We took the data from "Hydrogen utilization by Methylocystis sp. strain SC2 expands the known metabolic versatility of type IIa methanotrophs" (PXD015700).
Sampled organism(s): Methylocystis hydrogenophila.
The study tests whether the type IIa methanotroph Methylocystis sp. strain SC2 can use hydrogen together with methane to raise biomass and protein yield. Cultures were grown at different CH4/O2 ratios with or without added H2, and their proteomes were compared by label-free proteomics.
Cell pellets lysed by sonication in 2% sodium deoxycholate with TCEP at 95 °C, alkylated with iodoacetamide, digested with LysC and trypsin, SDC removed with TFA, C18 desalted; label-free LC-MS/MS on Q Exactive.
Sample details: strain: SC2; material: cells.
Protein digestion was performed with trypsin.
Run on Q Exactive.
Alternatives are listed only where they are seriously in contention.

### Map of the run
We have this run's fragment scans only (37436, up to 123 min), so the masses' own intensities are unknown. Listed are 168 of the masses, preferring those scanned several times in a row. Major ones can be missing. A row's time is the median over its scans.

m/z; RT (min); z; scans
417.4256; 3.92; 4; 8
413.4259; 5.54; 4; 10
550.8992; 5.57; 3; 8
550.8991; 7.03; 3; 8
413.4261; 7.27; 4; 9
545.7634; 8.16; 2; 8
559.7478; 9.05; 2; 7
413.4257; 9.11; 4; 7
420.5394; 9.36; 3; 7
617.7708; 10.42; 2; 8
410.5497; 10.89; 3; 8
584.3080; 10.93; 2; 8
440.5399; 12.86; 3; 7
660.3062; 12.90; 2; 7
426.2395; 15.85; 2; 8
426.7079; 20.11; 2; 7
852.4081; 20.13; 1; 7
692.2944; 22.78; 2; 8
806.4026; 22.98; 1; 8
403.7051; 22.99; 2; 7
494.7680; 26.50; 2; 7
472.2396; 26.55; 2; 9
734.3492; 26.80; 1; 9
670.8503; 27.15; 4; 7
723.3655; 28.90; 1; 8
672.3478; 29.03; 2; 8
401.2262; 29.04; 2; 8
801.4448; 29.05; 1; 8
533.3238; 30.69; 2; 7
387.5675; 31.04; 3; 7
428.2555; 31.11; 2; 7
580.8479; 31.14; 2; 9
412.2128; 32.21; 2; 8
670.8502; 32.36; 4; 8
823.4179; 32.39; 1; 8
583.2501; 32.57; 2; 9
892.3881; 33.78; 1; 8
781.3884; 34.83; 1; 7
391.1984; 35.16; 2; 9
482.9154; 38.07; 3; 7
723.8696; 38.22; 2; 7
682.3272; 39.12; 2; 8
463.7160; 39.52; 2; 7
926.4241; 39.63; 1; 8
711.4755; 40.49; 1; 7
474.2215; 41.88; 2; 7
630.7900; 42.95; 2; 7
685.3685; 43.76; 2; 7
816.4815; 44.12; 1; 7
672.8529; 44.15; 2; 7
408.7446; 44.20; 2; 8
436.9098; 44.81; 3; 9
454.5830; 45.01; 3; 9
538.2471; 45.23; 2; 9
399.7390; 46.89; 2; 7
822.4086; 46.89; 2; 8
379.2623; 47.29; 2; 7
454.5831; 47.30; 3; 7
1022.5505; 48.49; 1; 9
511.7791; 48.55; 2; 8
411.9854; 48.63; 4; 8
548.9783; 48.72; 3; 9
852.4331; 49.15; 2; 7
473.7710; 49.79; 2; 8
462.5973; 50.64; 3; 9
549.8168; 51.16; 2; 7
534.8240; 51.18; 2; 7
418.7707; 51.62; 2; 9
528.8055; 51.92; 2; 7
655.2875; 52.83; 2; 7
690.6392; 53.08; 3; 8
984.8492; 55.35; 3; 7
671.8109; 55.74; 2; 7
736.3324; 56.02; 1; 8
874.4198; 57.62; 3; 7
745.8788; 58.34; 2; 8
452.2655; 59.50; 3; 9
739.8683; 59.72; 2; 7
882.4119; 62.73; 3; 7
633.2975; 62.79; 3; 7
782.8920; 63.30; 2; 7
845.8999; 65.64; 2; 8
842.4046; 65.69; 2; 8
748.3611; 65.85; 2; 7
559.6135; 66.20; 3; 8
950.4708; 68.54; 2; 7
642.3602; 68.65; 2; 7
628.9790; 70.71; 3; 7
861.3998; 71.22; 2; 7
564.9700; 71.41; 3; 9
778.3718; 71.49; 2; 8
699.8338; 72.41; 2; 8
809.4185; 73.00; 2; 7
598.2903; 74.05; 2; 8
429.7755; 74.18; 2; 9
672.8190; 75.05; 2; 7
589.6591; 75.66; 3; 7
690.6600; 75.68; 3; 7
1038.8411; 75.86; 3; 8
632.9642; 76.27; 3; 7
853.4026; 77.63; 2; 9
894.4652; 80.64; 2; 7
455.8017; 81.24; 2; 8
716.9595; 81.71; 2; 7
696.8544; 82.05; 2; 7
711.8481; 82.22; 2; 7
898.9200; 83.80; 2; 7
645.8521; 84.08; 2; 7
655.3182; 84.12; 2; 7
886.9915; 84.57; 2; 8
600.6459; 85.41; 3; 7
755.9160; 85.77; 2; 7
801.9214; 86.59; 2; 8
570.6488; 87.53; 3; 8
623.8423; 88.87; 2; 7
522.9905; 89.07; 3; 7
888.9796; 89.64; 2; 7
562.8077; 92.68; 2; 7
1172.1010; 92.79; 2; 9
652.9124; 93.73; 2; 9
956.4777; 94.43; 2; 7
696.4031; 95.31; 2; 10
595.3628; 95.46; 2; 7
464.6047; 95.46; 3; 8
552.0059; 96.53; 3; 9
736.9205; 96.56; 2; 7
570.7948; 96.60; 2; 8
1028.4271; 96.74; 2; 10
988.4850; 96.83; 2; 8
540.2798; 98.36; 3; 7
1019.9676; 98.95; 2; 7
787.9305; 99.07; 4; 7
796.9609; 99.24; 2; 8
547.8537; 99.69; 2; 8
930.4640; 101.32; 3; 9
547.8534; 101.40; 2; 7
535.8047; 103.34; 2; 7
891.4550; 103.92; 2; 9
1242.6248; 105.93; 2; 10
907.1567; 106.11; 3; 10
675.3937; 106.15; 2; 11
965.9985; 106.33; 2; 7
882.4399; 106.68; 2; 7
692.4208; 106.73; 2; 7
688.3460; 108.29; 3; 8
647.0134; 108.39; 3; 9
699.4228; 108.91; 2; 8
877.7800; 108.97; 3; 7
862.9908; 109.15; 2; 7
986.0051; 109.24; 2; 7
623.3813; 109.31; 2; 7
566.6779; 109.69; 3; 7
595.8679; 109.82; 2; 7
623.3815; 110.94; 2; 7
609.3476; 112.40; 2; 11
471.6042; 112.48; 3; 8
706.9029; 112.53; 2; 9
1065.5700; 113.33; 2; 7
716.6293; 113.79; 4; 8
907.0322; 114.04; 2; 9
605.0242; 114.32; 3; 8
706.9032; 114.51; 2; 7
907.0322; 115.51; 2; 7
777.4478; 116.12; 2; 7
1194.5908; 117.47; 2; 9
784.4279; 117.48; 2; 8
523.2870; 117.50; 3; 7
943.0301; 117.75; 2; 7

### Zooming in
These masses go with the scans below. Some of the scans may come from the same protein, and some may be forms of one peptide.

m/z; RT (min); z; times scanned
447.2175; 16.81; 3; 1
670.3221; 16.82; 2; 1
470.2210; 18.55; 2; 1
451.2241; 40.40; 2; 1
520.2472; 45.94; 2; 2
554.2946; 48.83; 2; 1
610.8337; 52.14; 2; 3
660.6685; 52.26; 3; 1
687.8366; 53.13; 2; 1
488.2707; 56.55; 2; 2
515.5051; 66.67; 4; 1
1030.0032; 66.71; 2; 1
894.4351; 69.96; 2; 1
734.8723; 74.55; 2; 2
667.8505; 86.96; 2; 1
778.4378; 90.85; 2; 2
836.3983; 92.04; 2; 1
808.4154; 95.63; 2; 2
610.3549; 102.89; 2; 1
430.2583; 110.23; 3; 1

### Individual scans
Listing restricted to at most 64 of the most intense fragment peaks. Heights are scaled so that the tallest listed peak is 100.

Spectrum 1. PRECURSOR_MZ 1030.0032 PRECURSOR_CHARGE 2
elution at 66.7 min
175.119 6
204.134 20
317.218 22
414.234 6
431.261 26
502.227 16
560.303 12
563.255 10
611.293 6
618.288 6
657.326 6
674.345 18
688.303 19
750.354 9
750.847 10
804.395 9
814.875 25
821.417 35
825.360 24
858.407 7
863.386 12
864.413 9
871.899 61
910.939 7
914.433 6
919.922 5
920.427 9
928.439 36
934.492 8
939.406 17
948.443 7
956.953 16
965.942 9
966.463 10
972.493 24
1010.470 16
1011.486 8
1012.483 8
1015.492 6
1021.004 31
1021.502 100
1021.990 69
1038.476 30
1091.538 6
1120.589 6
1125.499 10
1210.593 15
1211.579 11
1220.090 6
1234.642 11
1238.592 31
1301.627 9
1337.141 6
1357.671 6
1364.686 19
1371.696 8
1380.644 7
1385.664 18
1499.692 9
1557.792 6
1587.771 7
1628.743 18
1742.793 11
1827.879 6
Annotation: precursor-NH3²⁺ 1021.502; b14²⁺ 871.899; b15²⁺ 928.439; y7 821.417; precursor-H2O²⁺ 1021.004; b10 1238.592; b8 1038.476; y4 431.261; b13²⁺ 814.875; b6 825.360; y16²⁺ 972.493; y3 317.218; y2 204.134; b5 688.303; y6 674.345; b13 1628.743; b11 1385.664; b7 939.406; b4 502.227; b16²⁺ 956.953; a10 1210.593; y5 560.303; b14-NH3²⁺ 863.386; b14 1742.793; y11 1234.642; b9²⁺ 563.255; b9 1125.499; b12²⁺ 750.354; b12 1499.692; y7-NH3 804.395; b15-NH3²⁺ iso1 920.427; y12 1371.696; y8 934.492; b16-NH3²⁺ 948.443; y13 1557.792; y4-NH3 414.234; y10 1120.589; a11 1357.671; y6-NH3 657.326; b10-NH3²⁺ 611.293; b15-NH3²⁺ 919.922
Plausible peptides:
1) DRTEWHNVSIFNENLGK (secure)
Protein: Single-stranded DNA-binding protein (ssb, A0ABX6EFI9, Methylocystis rosea)

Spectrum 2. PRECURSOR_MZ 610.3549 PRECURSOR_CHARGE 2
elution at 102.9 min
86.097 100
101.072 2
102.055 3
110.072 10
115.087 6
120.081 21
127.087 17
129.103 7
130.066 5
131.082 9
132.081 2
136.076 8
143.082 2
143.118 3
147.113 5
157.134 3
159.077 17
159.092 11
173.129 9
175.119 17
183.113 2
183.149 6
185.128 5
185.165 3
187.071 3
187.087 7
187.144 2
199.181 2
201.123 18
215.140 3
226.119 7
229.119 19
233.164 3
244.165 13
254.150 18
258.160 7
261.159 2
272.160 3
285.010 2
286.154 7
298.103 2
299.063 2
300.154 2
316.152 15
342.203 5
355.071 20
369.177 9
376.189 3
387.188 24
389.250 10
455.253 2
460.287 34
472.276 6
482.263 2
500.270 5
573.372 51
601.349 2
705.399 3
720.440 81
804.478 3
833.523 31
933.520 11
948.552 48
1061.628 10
Annotation: imm(L/I) 86.097; y6 720.440; y5 573.372; y8 948.552; y4 460.287; y7 833.523; b4 387.188; imm(F) 120.081; internal LD 229.119; b3-H2O 254.150; internal SL 201.123; y1 175.119; b2 159.077; internal SLD 316.152; a3 244.165; y9 1061.628; y3 389.250; a2 131.082; b4-H2O 369.177; internal SL-CO 173.129; a5 472.276; internal LDL 342.203; internal IA 185.128; b5 500.270; internal IA-CO 157.134; internal DLF 376.189; internal LF-CO 233.164; internal TL 215.140; b3 272.160; b5-H2O 482.263; internal LF 261.159; precursor-H2O²⁺ 601.349; internal SL-H2O 183.113; internal TL-CO 187.144
Plausible peptides:
1) ASLDLFIATLR (secure)
Protein: glycine dehydrogenase (aminomethyl-transferring) (F7D13_08910, A0ABX6EH87, Methylocystis rosea)

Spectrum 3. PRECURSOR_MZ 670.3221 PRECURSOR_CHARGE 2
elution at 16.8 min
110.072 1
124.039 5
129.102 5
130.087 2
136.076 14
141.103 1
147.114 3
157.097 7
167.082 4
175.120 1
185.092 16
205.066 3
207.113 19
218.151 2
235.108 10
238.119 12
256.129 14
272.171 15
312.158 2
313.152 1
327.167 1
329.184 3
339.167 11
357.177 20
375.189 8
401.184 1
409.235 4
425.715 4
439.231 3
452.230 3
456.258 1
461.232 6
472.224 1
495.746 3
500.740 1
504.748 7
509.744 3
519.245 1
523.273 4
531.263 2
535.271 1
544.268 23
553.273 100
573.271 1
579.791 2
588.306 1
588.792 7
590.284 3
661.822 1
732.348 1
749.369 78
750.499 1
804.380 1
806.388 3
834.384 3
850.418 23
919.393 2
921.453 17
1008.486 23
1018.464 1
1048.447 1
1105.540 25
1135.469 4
Annotation: y10²⁺ 553.273; y6 749.369; y10 1105.540; y10-H2O²⁺ 544.268; y9 1008.486; internal PTAS 357.177; a2 207.113; internal SP 185.092; y2 272.171; internal ASP 256.129; imm(Y) 136.076; internal ASP-H2O 238.119; b2 235.108; y6²⁺ 375.189; y9²⁺ 504.748; internal SP-CO 157.097; y11²⁺ 588.792; y4 523.273; internal SP-H2O 167.082; y3 409.235; y9-H2O²⁺ 495.746; y11-H2O²⁺ 579.791; y6-NH3 732.348; b6-H2O 573.271; y1 175.120; imm(H) 110.072
Plausible peptides:
1) YAPTASPENHPR (secure)
Protein: Lysine--tRNA ligase (lysS, A0A9W6LQF1, Methylocystis echinoides)

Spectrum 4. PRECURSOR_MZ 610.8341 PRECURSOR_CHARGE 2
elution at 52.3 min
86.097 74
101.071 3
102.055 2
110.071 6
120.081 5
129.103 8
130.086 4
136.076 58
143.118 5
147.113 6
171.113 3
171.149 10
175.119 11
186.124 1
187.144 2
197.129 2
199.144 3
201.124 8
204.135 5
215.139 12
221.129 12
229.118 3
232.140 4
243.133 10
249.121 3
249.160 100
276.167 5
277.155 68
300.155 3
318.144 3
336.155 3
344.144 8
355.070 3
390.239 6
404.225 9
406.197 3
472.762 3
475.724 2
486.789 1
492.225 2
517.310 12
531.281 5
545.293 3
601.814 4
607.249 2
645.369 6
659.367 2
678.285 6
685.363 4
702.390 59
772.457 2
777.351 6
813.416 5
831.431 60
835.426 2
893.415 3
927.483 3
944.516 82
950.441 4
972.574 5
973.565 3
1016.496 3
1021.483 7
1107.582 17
Annotation: a2 249.160; y8 944.516; imm(L/I) 86.097; b2 277.155; y7 831.431; y6 702.390; imm(Y) 136.076; y9 1107.582; y4 517.310; internal LE-CO 215.139; y1 175.119; internal LE 243.133; y3 404.225; b3 390.239; y5 645.369; y7-H2O 813.416; y2 276.167; y6-NH3 685.363; internal YLE 406.197; imm(Q) 101.071; internal LEG 300.155; y8²⁺ 472.762; y9-H2O²⁺ 545.293; imm(E) 102.055
Plausible peptides:
1) IYLEGQLQTR (probable)
2) IYIEGQLQTR (outside chance)
Leucine and isoleucine cannot be told apart here.
Protein: Single-stranded DNA-binding protein (ssb, A0ABX6EFI9, Methylocystis rosea)

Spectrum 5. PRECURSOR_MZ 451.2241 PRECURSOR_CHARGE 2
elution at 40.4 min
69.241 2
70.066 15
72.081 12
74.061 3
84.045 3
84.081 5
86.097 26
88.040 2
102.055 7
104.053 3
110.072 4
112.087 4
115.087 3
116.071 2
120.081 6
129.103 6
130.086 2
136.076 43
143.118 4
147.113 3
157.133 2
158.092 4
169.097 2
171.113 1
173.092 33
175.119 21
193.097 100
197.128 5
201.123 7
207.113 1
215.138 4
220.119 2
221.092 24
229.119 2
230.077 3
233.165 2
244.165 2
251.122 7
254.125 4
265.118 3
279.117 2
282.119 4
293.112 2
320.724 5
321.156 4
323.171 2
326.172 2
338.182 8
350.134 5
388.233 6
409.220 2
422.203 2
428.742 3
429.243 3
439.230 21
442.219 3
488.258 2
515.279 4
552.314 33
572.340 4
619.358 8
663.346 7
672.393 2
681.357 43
Annotation: a2 193.097; imm(Y) 136.076; y5 681.357; y4 552.314; imm(L/I) 86.097; b2 221.092; y1 175.119; y3 439.230; y2 338.182; y5-H2O 663.346; imm(E) 102.055; b3 350.134; internal LT-H2O 197.128; y2-NH3 321.156; y1-NH3 158.092; imm(R-NH3) 112.087; internal LT 215.138; imm(E-H2O) 84.045; precursor-H2O²⁺ 442.219; imm(T) 74.061; internal TY 265.118; y3-NH3 422.203; internal YE 293.112
Plausible peptides:
1) GYELTYR (secure)
Protein: TIGR02301 family protein (F7D13_08860, A0ABX6EI70, Methylocystis rosea)

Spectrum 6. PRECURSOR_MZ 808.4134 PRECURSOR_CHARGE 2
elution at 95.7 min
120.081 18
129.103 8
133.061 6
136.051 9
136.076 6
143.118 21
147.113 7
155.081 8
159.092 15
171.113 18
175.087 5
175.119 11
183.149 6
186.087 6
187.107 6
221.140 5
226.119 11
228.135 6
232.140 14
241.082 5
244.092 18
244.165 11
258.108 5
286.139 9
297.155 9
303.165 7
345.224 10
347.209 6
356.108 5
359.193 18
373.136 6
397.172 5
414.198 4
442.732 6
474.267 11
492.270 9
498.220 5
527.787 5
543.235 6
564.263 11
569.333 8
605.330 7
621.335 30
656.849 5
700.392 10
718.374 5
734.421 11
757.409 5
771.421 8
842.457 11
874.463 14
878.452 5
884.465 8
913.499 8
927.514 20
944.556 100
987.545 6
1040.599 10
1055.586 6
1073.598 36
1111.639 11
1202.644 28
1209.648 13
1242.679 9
Annotation: y8 944.556; y9 1073.598; y5 621.335; y10 1202.644; a2 143.118; b2 171.113; internal DQ 244.092; imm(F) 120.081; y2 232.140; y6 734.421; y4 474.267; y1 175.119; y3 345.224; b3 286.139; internal DQE 373.136; y9-H2O 1055.586; internal QE 258.108; b4-NH3 397.172; y11-H2O²⁺ 656.849; b4 414.198
Plausible peptides:
1) GLDQEEPLIFEIGR (uncertain)
2) GLDQEEPLLFEIGR (uncertain)
Leucine and isoleucine cannot be told apart here.
Protein: glycine dehydrogenase (aminomethyl-transferring) (F7D13_08910, A0ABX6EH87, Methylocystis rosea)

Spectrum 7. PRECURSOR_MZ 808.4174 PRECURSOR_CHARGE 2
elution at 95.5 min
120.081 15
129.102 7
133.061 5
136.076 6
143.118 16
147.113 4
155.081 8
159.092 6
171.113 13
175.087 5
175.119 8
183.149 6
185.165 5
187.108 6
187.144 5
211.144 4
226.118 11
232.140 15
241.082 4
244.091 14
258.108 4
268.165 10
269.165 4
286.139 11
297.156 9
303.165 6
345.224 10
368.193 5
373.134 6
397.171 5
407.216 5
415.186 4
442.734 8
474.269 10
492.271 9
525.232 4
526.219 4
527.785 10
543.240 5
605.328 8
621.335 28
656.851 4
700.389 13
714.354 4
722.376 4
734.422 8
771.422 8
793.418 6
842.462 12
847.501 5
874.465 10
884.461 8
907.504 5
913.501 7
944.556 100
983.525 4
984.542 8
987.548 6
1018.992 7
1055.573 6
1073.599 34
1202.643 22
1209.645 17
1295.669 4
Annotation: y8 944.556; y9 1073.599; y5 621.335; y10 1202.643; a2 143.118; y2 232.140; imm(F) 120.081; internal DQ 244.091; b2 171.113; b3 286.139; y3 345.224; y4 474.269; y6 734.422; y1 175.119; internal DQE 373.134; internal PL-CO 183.149; b5 543.240; y7 847.501; b4-NH3 397.171; internal PL 211.144; b5-NH3 526.219; internal QE 258.108; y11-H2O²⁺ 656.851; b5-H2O 525.232
Plausible peptides:
1) GLDQEEPLIFEIGR (favoured)
2) GLDQEEPLLFEIGR (outside chance)
Leucine and isoleucine cannot be told apart here.
Protein: glycine dehydrogenase (aminomethyl-transferring) (F7D13_08910, A0ABX6EH87, Methylocystis rosea)

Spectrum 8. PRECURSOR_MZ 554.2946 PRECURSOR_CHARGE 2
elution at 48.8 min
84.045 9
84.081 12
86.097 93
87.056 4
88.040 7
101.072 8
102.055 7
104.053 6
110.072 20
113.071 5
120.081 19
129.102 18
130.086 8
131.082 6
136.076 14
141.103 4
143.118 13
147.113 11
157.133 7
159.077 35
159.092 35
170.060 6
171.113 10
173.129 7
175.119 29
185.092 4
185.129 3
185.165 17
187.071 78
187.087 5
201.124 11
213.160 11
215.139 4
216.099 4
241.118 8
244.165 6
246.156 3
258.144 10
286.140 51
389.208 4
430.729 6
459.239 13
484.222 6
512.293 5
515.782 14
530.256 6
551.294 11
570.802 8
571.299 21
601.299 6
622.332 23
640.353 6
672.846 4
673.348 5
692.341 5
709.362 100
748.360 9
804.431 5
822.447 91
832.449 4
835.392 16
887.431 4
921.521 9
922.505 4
Annotation: y6 709.362; imm(L/I) 86.097; y7 822.447; b2 187.071; b3 286.140; a2 159.077; y1 175.119; y5 622.332; internal VL-CO 185.165; imm(Y) 136.076; internal AV-CO 143.118; internal VL 213.160; y4 551.294; internal LS 201.124; a3 258.144; internal AV 171.113; y8 921.521; internal LS-CO 173.129; a1 88.040; y7-H2O 804.431; y6-NH3 692.341; imm(N) 87.056
Plausible peptides:
1) DAVLSANYVR (secure)
Protein: glycine dehydrogenase (aminomethyl-transferring) (F7D13_08910, A0ABX6EH87, Methylocystis rosea)

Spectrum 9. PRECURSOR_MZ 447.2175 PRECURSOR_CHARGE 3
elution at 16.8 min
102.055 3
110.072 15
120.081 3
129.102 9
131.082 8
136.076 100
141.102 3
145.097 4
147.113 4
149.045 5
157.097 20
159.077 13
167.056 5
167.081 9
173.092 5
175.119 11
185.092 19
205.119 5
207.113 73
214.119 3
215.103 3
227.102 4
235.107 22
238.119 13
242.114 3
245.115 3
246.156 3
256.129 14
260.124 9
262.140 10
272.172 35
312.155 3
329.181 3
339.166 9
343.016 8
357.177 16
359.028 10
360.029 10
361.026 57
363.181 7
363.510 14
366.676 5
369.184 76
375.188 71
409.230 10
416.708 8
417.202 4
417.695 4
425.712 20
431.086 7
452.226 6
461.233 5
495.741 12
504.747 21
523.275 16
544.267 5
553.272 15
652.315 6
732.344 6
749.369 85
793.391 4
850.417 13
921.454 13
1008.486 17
Same neutral mass as scan 3, in a different charge state and at about the same time. Shared peaks include scan 3's y2, y3, y4, y6, y6²⁺, y9, y9²⁺ and y10²⁺.
Annotation: imm(Y) 136.076; y6 749.369; y10³⁺ 369.184; a2 207.113; y6²⁺ 375.188; y2 272.172; b2 235.107; y9²⁺ 504.747; internal SP-CO 157.097; internal SP 185.092; y9 1008.486; y4 523.275; internal PTAS 357.177; imm(H) 110.072; y10²⁺ 553.272; internal ASP 256.129; internal AS 159.077; internal ASP-H2O 238.119; y9-H2O²⁺ 495.741; y1 175.119; y4²⁺ 262.140; y3 409.230; internal SP-H2O 167.081; internal TAS 260.124; internal AS-CO 131.082; y6-NH3 732.344; y5 652.315; internal TA 173.092; y6-NH3²⁺ 366.676; y10-H2O²⁺ 544.267; y3²⁺ 205.119; internal TA-CO 145.097; internal PE 227.102; imm(E) 102.055; internal TAS-H2O 242.114
Plausible peptides:
1) YAPTASPENHPR (secure)
Protein: Lysine--tRNA ligase (lysS, A0A9W6LQF1, Methylocystis echinoides)

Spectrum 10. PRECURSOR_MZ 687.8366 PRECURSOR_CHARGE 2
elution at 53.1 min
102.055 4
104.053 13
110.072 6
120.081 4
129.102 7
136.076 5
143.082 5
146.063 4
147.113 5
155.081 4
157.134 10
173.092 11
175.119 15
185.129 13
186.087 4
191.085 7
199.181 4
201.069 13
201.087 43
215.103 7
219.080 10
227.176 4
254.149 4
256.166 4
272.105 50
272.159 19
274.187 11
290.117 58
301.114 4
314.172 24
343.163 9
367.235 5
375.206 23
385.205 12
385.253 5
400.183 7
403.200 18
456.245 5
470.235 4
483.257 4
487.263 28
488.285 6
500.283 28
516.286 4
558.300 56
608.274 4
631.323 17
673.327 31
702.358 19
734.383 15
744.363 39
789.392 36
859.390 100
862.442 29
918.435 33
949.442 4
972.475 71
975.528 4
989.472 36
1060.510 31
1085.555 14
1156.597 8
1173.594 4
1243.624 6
Annotation: y9 859.390; y10 972.475; b3 290.117; y6 558.300; b3-H2O 272.105; y8 744.363; y7 673.327; y5 487.263; a4 375.206; internal SAL 272.159; b4 403.200; y1 175.119; y11 1085.555; internal AL 185.129; imm(M) 104.053; b2-H2O 201.069; internal AL-CO 157.134; b2 219.080; y12 1156.597; a2 191.085; y13 1243.624; internal LL-CO 199.181; internal LL 227.176; b5 516.286; internal SAL-H2O 254.149; y5-NH3 470.235
Plausible peptides:
1) MSALLDADAPSGAR (secure)
Protein: TIGR02301 family protein (F7D13_08860, A0ABX6EI70, Methylocystis rosea)

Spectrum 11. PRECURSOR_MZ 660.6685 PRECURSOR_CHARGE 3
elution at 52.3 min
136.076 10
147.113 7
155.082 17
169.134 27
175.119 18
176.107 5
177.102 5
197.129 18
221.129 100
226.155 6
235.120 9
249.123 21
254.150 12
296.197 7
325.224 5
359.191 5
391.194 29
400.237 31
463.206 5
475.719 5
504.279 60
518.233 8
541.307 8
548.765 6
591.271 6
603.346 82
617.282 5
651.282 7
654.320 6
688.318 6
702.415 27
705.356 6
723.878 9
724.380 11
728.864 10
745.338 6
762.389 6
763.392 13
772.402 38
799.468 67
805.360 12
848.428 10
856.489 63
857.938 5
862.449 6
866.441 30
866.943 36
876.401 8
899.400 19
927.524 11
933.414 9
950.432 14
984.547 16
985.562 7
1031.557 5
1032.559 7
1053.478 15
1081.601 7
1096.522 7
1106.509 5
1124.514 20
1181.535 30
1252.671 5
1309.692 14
Annotation: a2 221.129; y5 603.346; y7 799.468; y8 856.489; y4 504.279; y17²⁺ 772.402; y19²⁺ iso1 866.943; y7²⁺ 400.237; y19²⁺ 866.441; b14 1181.535; y3 391.194; internal PV-CO 169.134; y6 702.415; b2 249.123; b13 1124.514; b10 899.400; y1 175.119; internal PV 197.129; internal GP 155.082; y10 984.547; b12 1053.478; y15 1309.692; y17-H2O²⁺ 763.392; internal GPV 254.150; y9 927.524; y16²⁺ iso1 724.380; y16²⁺ 723.878; internal PH 235.120; b12-H2O²⁺ 518.233; y11²⁺ 541.307; internal PVV 296.197; y11 1081.601; a13 1096.522; b14²⁺ 591.271; y14 1252.671; internal PHGGGG 463.206; y19-NH3²⁺ 857.938; b13-H2O 1106.509
Plausible peptides:
1) TFSTPHGGGGPGAGPVVLSER (secure)
Protein: glycine dehydrogenase (aminomethyl-transferring) (F7D13_08910, A0ABX6EH87, Methylocystis rosea)

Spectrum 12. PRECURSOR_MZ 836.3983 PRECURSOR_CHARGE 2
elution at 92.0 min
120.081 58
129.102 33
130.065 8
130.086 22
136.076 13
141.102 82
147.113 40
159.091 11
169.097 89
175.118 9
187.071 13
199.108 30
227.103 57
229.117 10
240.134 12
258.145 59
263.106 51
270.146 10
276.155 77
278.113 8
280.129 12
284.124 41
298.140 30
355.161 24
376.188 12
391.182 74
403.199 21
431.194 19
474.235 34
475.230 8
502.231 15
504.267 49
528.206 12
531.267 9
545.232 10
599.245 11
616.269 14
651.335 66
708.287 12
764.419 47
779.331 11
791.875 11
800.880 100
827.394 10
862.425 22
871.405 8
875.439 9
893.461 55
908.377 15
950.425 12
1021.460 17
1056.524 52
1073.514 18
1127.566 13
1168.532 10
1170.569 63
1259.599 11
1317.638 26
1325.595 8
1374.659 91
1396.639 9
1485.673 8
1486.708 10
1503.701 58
Annotation: y13²⁺ 800.880; y11 1374.659; b2 169.097; a2 141.102; y2 276.155; y3 391.182; y5 651.335; y9 1170.569; y2-H2O 258.145; y12 1503.701; imm(F) 120.081; internal PE 227.103; y7 893.461; y8 1056.524; y4 504.267; y6 764.419; internal PEG 284.124; y1 147.113; a5 474.235; y1-H2O 129.102; b3 298.140; internal PE-CO 199.108; y10 1317.638; b4 355.161; y1-NH3 130.086; internal PEGF 431.194; b9 1021.460; b8 908.377; b5 502.231; b6 616.269; imm(Y) 136.076; internal EG 187.071; internal FLD 376.188; b3-H2O 280.129; b6-NH3 599.245; b7 779.331; y13-H2O²⁺ 791.875; b10 1168.532; internal PEGFN 545.232; precursor-H2O²⁺ 827.394; internal LD 229.117; a3 270.146; b12 1396.639; internal NY 278.113
Plausible peptides:
1) APEGFNYELFLDEK (secure)
Protein: Lysine--tRNA ligase (lysS, A0A9W6LQF1, Methylocystis echinoides)

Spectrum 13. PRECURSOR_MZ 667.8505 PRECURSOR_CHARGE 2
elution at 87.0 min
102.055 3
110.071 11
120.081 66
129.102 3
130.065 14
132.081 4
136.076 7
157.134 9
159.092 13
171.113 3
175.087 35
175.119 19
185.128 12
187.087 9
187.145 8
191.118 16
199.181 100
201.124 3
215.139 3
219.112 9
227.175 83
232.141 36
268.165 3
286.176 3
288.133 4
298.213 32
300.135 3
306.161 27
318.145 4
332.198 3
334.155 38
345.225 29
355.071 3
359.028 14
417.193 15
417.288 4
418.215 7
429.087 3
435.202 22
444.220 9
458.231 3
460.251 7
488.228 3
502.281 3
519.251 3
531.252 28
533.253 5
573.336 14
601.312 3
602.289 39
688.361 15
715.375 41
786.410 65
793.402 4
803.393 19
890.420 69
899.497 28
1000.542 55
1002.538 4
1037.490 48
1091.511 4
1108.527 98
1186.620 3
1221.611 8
Annotation: a2 199.181; y10 1108.527; b2 227.175; y8 890.420; imm(F) 120.081; y9 1037.490; b3 298.213; y3 345.225; y7 803.393; y1 175.119; internal AF-CO 191.118; y6 688.361; y5 573.336; internal LA 185.128; internal AF 219.112; internal LA-CO 157.134; y11 1221.611; y4 460.251; y9²⁺ 519.251; internal LAF 332.198; internal GL 171.113
Plausible peptides:
1) LLAFSDDLDGLR (secure)
Protein: a variant or close relative of Lysine--tRNA ligase (lysS, A0A9W6LQF1, Methylocystis echinoides)

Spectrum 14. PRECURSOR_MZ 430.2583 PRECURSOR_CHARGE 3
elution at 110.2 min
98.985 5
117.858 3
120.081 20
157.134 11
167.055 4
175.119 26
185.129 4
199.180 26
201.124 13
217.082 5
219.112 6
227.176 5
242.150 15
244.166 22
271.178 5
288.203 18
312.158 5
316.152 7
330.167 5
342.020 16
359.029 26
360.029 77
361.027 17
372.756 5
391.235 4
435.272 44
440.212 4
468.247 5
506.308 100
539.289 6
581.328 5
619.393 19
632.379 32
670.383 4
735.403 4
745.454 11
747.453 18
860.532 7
Annotation: y4 506.308; y3 435.272; y1 175.119; imm(F) 120.081; y5 619.393; y7 747.453; y2 288.203; internal LGA 242.150; b2 201.124; internal AL-CO 157.134; internal SEV 316.152; y8 860.532; internal AF 219.112; b6-H2O 581.328; y2-NH3 271.178; b3 330.167; internal SE 217.082; b3-H2O 312.158; b7 670.383; internal AL 185.129
Plausible peptides:
1) LSEVLGALAFLR (favoured)
2) LSEVIGALAFLR (outside chance)
Leucine and isoleucine cannot be told apart here.
Protein: TIGR02301 family protein (F7D13_08860, A0ABX6EI70, Methylocystis rosea)

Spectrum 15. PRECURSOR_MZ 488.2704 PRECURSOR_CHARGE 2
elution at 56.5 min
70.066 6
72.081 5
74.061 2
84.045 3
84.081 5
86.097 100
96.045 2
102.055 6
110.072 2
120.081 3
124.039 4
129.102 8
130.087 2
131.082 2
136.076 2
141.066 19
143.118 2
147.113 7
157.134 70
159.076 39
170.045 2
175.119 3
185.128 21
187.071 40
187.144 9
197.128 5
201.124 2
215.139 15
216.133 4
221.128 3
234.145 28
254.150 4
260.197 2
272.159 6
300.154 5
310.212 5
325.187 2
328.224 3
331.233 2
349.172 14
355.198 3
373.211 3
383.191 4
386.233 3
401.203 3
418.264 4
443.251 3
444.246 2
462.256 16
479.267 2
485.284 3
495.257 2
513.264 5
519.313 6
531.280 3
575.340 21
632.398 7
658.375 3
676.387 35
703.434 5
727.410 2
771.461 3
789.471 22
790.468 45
Annotation: imm(L/I) 86.097; b2 187.071; a2 159.076; y6 676.387; y2 234.145; y7 789.471; y5 575.340; y4 462.256; internal LT 215.139; y3 349.172; internal LT-CO 187.144; y1-H2O 129.102; y1 147.113; imm(E) 102.055; a3 272.159; imm(K-NH3) 84.081; b3 300.154; internal LT-H2O 197.128; internal LTL-H2O 310.212; y2-H2O 216.133; b4-H2O 383.191; b4 401.203; imm(E-H2O) 84.045; y7-H2O²⁺ 386.233; y7-H2O 771.461; a4 373.211; internal TLLD 443.251; internal LTL 328.224; y6-H2O 658.375; y4-H2O 444.246; y1-NH3 130.087; imm(T) 74.061; precursor-H2O²⁺ 479.267
Plausible peptides:
1) GELTLLDSK (secure)
Protein: Single-stranded DNA-binding protein (ssb, A0ABX6EFI9, Methylocystis rosea)
Apparently also in the isolation window: AISALTSAIK (2+, m/z 487.80): b2 185.128; y2 260.197; y3 331.233; y4 418.264; y5 519.313; y6 632.398; y7 703.434; y8 790.468

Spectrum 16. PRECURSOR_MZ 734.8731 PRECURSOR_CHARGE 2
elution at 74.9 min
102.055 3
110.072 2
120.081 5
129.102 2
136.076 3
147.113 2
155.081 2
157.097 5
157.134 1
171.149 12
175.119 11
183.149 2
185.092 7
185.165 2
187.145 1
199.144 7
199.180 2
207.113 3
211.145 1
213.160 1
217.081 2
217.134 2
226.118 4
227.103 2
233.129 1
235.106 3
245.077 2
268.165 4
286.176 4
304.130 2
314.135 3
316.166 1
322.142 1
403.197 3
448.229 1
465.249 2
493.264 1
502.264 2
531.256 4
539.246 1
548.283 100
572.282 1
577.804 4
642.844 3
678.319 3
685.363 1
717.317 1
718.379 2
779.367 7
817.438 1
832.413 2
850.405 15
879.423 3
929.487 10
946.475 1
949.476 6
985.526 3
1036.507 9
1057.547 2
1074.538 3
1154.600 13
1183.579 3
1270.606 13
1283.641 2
Annotation: y7 850.405; y11 1270.606; a2 171.149; y1 175.119; y9 1036.507; y6 779.367; b2 199.144; y8 949.476; imm(F) 120.081; b3-H2O 268.165; b3 286.176; y5 678.319; imm(E) 102.055; y10 1183.579; internal SFS-H2O 304.130; b5-H2O 502.264; y3 448.229; internal SFS 322.142
Plausible peptides:
1) VVSFSVATTESWR (secure)
Protein: Single-stranded DNA-binding protein (ssb, A0ABX6EFI9, Methylocystis rosea)

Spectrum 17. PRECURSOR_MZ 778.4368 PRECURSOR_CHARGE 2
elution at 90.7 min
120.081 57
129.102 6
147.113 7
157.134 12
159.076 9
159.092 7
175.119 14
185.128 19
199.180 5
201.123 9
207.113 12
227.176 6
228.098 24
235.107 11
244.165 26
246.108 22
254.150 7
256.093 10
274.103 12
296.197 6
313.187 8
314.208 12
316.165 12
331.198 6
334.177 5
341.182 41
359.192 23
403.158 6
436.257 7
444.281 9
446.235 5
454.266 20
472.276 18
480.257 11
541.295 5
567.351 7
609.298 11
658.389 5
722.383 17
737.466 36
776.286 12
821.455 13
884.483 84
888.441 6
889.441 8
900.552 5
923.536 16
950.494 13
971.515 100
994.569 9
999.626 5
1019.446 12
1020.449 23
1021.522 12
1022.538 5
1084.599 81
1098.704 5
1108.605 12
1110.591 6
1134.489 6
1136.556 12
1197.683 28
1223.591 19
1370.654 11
Annotation: y9 971.515; y8 884.483; y10 1084.599; b4-H2O 341.182; y11 1197.683; b3-H2O 228.098; b4 359.192; b3 246.108; b5-H2O 454.266; b5 472.276; y1 175.119; internal SLL 314.208; a5 444.281; internal SL 201.123; b2 159.076; b6-H2O 567.351; internal LL 227.176; a4 331.198; internal SLL-H2O 296.197; y4 446.235; y6 658.389; internal LL-CO 199.180
Plausible peptides:
1) SASLLLSPELVEAAR (secure)
Protein: a variant or close relative of Lysine--tRNA ligase (lysS, A0A9W6LQF1, Methylocystis echinoides)
Apparently also in the isolation window: VAFTDAEVIEGFTR (2+, m/z 777.89): y4 480.257; y5 609.298; y6 722.383; y7 821.455; y8 950.494; y10 1136.556

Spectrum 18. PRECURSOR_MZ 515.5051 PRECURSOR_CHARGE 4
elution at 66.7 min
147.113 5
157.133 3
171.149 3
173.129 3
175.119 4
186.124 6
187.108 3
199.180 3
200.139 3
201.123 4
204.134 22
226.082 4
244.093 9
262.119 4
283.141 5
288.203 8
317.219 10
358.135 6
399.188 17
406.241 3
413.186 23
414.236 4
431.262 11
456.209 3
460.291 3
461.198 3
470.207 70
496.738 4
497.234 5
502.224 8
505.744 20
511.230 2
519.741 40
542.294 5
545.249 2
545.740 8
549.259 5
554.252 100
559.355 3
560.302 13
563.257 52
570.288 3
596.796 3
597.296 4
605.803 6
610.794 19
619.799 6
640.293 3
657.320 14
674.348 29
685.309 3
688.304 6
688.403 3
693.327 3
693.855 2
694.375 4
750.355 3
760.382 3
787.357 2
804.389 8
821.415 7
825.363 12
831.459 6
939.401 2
The same neutral mass as scan 1, in a different charge state and at about the same time. The peaks in common include scan 1's b9²⁺, b12²⁺, y2, y3, y4, y5, y6 and y7.
Annotation: b9-H2O²⁺ 554.252; b7²⁺ 470.207; b9²⁺ 563.257; b8²⁺ 519.741; y6 674.348; b6²⁺ 413.186; y2 204.134; b10-H2O²⁺ 610.794; y6-NH3 657.320; y5 560.302; b6 825.363; y4 431.262; y3 317.219; internal NE 244.093; y7-NH3 804.389; b4 502.224; y7 821.415; b5 688.304; internal NEN 358.135; b10²⁺ 619.799; y2-H2O 186.124; y1 147.113; y5-H2O 542.294; y4-NH3 414.236; internal FN 262.119; internal SI 201.123; internal NE-H2O 226.082; internal SI-CO 173.129; b7-H2O²⁺ 461.198; y2-NH3 187.108; b12²⁺ 750.355; b11²⁺ 693.327; b8-NH3²⁺ 511.230; b7 939.401
Plausible peptides:
1) DRTEWHNVSIFNENLGK (secure)
Protein: Single-stranded DNA-binding protein (ssb, A0ABX6EFI9, Methylocystis rosea)

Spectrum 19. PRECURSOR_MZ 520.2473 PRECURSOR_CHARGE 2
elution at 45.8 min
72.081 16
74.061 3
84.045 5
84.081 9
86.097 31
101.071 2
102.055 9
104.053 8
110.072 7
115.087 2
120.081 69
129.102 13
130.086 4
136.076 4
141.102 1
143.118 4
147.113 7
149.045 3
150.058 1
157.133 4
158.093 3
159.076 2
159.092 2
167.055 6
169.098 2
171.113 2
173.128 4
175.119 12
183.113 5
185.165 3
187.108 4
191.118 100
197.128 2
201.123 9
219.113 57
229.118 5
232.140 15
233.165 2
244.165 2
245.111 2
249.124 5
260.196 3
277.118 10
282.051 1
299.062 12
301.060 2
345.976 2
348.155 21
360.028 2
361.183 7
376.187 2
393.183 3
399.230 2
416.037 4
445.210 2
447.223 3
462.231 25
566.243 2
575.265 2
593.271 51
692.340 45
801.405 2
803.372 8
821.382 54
Annotation: a2 191.118; imm(F) 120.081; b2 219.113; y7 821.382; y5 593.271; y6 692.340; y4 462.231; b3 348.155; imm(V) 72.081; y2 232.140; y1 175.119; internal FE 277.118; imm(E) 102.055; internal EV-CO 201.123; y7-H2O 803.372; imm(M) 104.053; y3 361.183; internal EV 229.118; imm(E-H2O) 84.045; internal FE-CO 249.124; b4 447.223; imm(T) 74.061; y1-NH3 158.093; internal FEV 376.187; y5-H2O 575.265
Plausible peptides:
1) AFEVMTEGR (secure)
Protein: a variant or close relative of Lysine--tRNA ligase (lysS, A0A9W6LQF1, Methylocystis echinoides)

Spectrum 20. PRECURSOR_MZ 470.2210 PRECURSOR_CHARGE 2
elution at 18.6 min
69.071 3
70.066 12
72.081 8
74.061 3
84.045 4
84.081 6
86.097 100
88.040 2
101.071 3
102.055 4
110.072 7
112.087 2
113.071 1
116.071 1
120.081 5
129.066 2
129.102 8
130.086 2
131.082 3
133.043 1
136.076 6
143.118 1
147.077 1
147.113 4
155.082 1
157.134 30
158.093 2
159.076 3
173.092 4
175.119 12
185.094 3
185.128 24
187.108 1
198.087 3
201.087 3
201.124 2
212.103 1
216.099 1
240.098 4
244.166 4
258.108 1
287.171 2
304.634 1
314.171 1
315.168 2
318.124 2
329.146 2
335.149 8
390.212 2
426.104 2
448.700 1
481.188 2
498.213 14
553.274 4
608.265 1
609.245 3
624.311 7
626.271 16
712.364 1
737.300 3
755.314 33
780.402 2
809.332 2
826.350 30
Annotation: imm(L/I) 86.097; y5 755.314; y6 826.350; a2 157.134; b2 185.128; y4 626.271; y3 498.213; y1 175.119; y2 335.149; imm(Y) 136.076; imm(E) 102.055; imm(E-H2O) 84.045; internal EQ-H2O 240.098; internal AE-CO 173.092; internal AE 201.087; y5-H2O 737.300; imm(Q) 101.071; y4-NH3 609.245; y3-NH3 481.188; y2-NH3 318.124; imm(R-NH3) 112.087; y1-NH3 158.093; y6-NH3 809.332; internal AEQ 329.146; internal EQ 258.108; y4-H2O 608.265; b3 314.171; imm(C(cam)) 133.043
Plausible peptides:
1) IAEQYC(+57.02)R (secure)
Protein: Single-stranded DNA-binding protein (ssb, A0ABX6EFI9, Methylocystis rosea)

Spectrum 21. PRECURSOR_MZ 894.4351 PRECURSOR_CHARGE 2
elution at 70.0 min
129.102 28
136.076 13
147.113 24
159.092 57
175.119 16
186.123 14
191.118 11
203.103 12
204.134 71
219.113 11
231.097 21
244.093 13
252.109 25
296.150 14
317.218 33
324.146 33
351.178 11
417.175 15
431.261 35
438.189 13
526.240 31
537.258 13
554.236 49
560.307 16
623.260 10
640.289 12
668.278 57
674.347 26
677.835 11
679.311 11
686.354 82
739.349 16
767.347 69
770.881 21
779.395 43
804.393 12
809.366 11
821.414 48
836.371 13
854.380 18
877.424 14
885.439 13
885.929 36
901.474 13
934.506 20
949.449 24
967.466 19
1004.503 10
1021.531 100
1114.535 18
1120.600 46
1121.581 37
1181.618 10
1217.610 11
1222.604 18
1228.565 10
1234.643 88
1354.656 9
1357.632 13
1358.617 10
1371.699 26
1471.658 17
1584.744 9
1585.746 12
Against scan 18, this peptide measures about 271.14 Da lighter. Shared peaks include that scan's y1, y2, y3, y4, y5, y6 and y7. Shifted by that mass: scan 18's b5 to 417.175 (b3 here), b6 to 554.236 (b4 here), b7 to 668.278 (b5 here).
Annotation: y9 1021.531; y11 1234.643; y12²⁺ 686.354; y2 204.134; b6 767.347; b5 668.278; imm(W) 159.092; b4 554.236; y7 821.414; y10 1120.600; y13²⁺ 779.395; precursor-NH3²⁺ 885.929; y4 431.261; internal WH 324.146; y3 317.218; a4 526.240; y1-H2O 129.102; y6 674.347; y12 1371.699; internal HN 252.109; b8-H2O 949.449; y1 147.113; b2 231.097; y13-NH3²⁺ 770.881; y8 934.506; b8 967.466; b9 1114.535; b7 854.380; b12 1471.658; y5 560.307; a6 739.349; b3 417.175; internal WH-CO 296.150; y2-H2O 186.123; precursor-H2O²⁺ 885.439; internal WHN 438.189; b7-H2O 836.371; internal NE 244.093; internal WHNV 537.258; y7-NH3 804.393; b13 iso1 1585.746; a2 203.103; a5 640.289; y11-NH3 1217.610; y12-NH3²⁺ 677.835; b11²⁺ 679.311; internal HNV 351.178; b10 1228.565; y9-NH3 1004.503; b13 1584.744
Plausible peptides:
1) TEWHNVSIFNENLGK (secure)
Protein: Single-stranded DNA-binding protein (ssb, A0ABX6EFI9, Methylocystis rosea)

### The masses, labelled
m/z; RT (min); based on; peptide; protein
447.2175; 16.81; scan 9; YAPTASPENHPR; lysS
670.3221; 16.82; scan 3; YAPTASPENHPR; lysS
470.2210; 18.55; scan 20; IAEQYC(+57.02)R; ssb
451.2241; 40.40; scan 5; GYELTYR; TIGR02301 family protein (A0ABX6EI70)
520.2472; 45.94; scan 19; AFEVMTEGR; a variant or close relative of lysS
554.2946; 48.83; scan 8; DAVLSANYVR; glycine dehydrogenase (aminomethyl-transferring) (A0ABX6EH87)
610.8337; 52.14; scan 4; IYLEGQLQTR; ssb
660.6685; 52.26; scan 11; TFSTPHGGGGPGAGPVVLSER; glycine dehydrogenase (aminomethyl-transferring) (A0ABX6EH87)
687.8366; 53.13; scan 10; MSALLDADAPSGAR; TIGR02301 family protein (A0ABX6EI70)
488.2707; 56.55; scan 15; GELTLLDSK; ssb
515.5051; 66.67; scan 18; DRTEWHNVSIFNENLGK; ssb
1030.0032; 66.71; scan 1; DRTEWHNVSIFNENLGK; ssb
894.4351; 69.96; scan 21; TEWHNVSIFNENLGK; ssb
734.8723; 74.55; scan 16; VVSFSVATTESWR; ssb
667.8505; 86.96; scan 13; LLAFSDDLDGLR; a variant or close relative of lysS
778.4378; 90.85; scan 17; SASLLLSPELVEAAR; a variant or close relative of lysS
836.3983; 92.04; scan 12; APEGFNYELFLDEK; lysS
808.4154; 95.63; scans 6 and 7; GLDQEEPLIFEIGR (I or L uncertain); glycine dehydrogenase (aminomethyl-transferring) (A0ABX6EH87)
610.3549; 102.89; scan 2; ASLDLFIATLR; glycine dehydrogenase (aminomethyl-transferring) (A0ABX6EH87)
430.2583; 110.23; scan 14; LSEVLGALAFLR (I or L uncertain); TIGR02301 family protein (A0ABX6EI70)

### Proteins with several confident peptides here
- Scans 1, 4, 15, 16, 18, 20 and 21: 6 peptides of Single-stranded DNA-binding protein (ssb, A0ABX6EFI9, Methylocystis rosea). These scans cover residues 29-41, 50-73, 78-87 and 109-117 of its 167 residues.
- Scans 2, 6, 7, 8 and 11: 4 peptides of glycine dehydrogenase (aminomethyl-transferring) (F7D13_08910, A0ABX6EH87, Methylocystis rosea). These scans cover residues 25-38, 294-314, 377-386 and 458-468 of its 514 residues.
- Scans 3, 9, 12, 13, 17 and 19: 5 peptides of Lysine--tRNA ligase (lysS, A0A9W6LQF1, Methylocystis echinoides) or of its close relatives.
- Scans 5, 10 and 14: 3 peptides of TIGR02301 family protein (F7D13_08860, A0ABX6EI70, Methylocystis rosea). These scans cover residues 108-119, 134-147 and 161-167 of its 198 residues.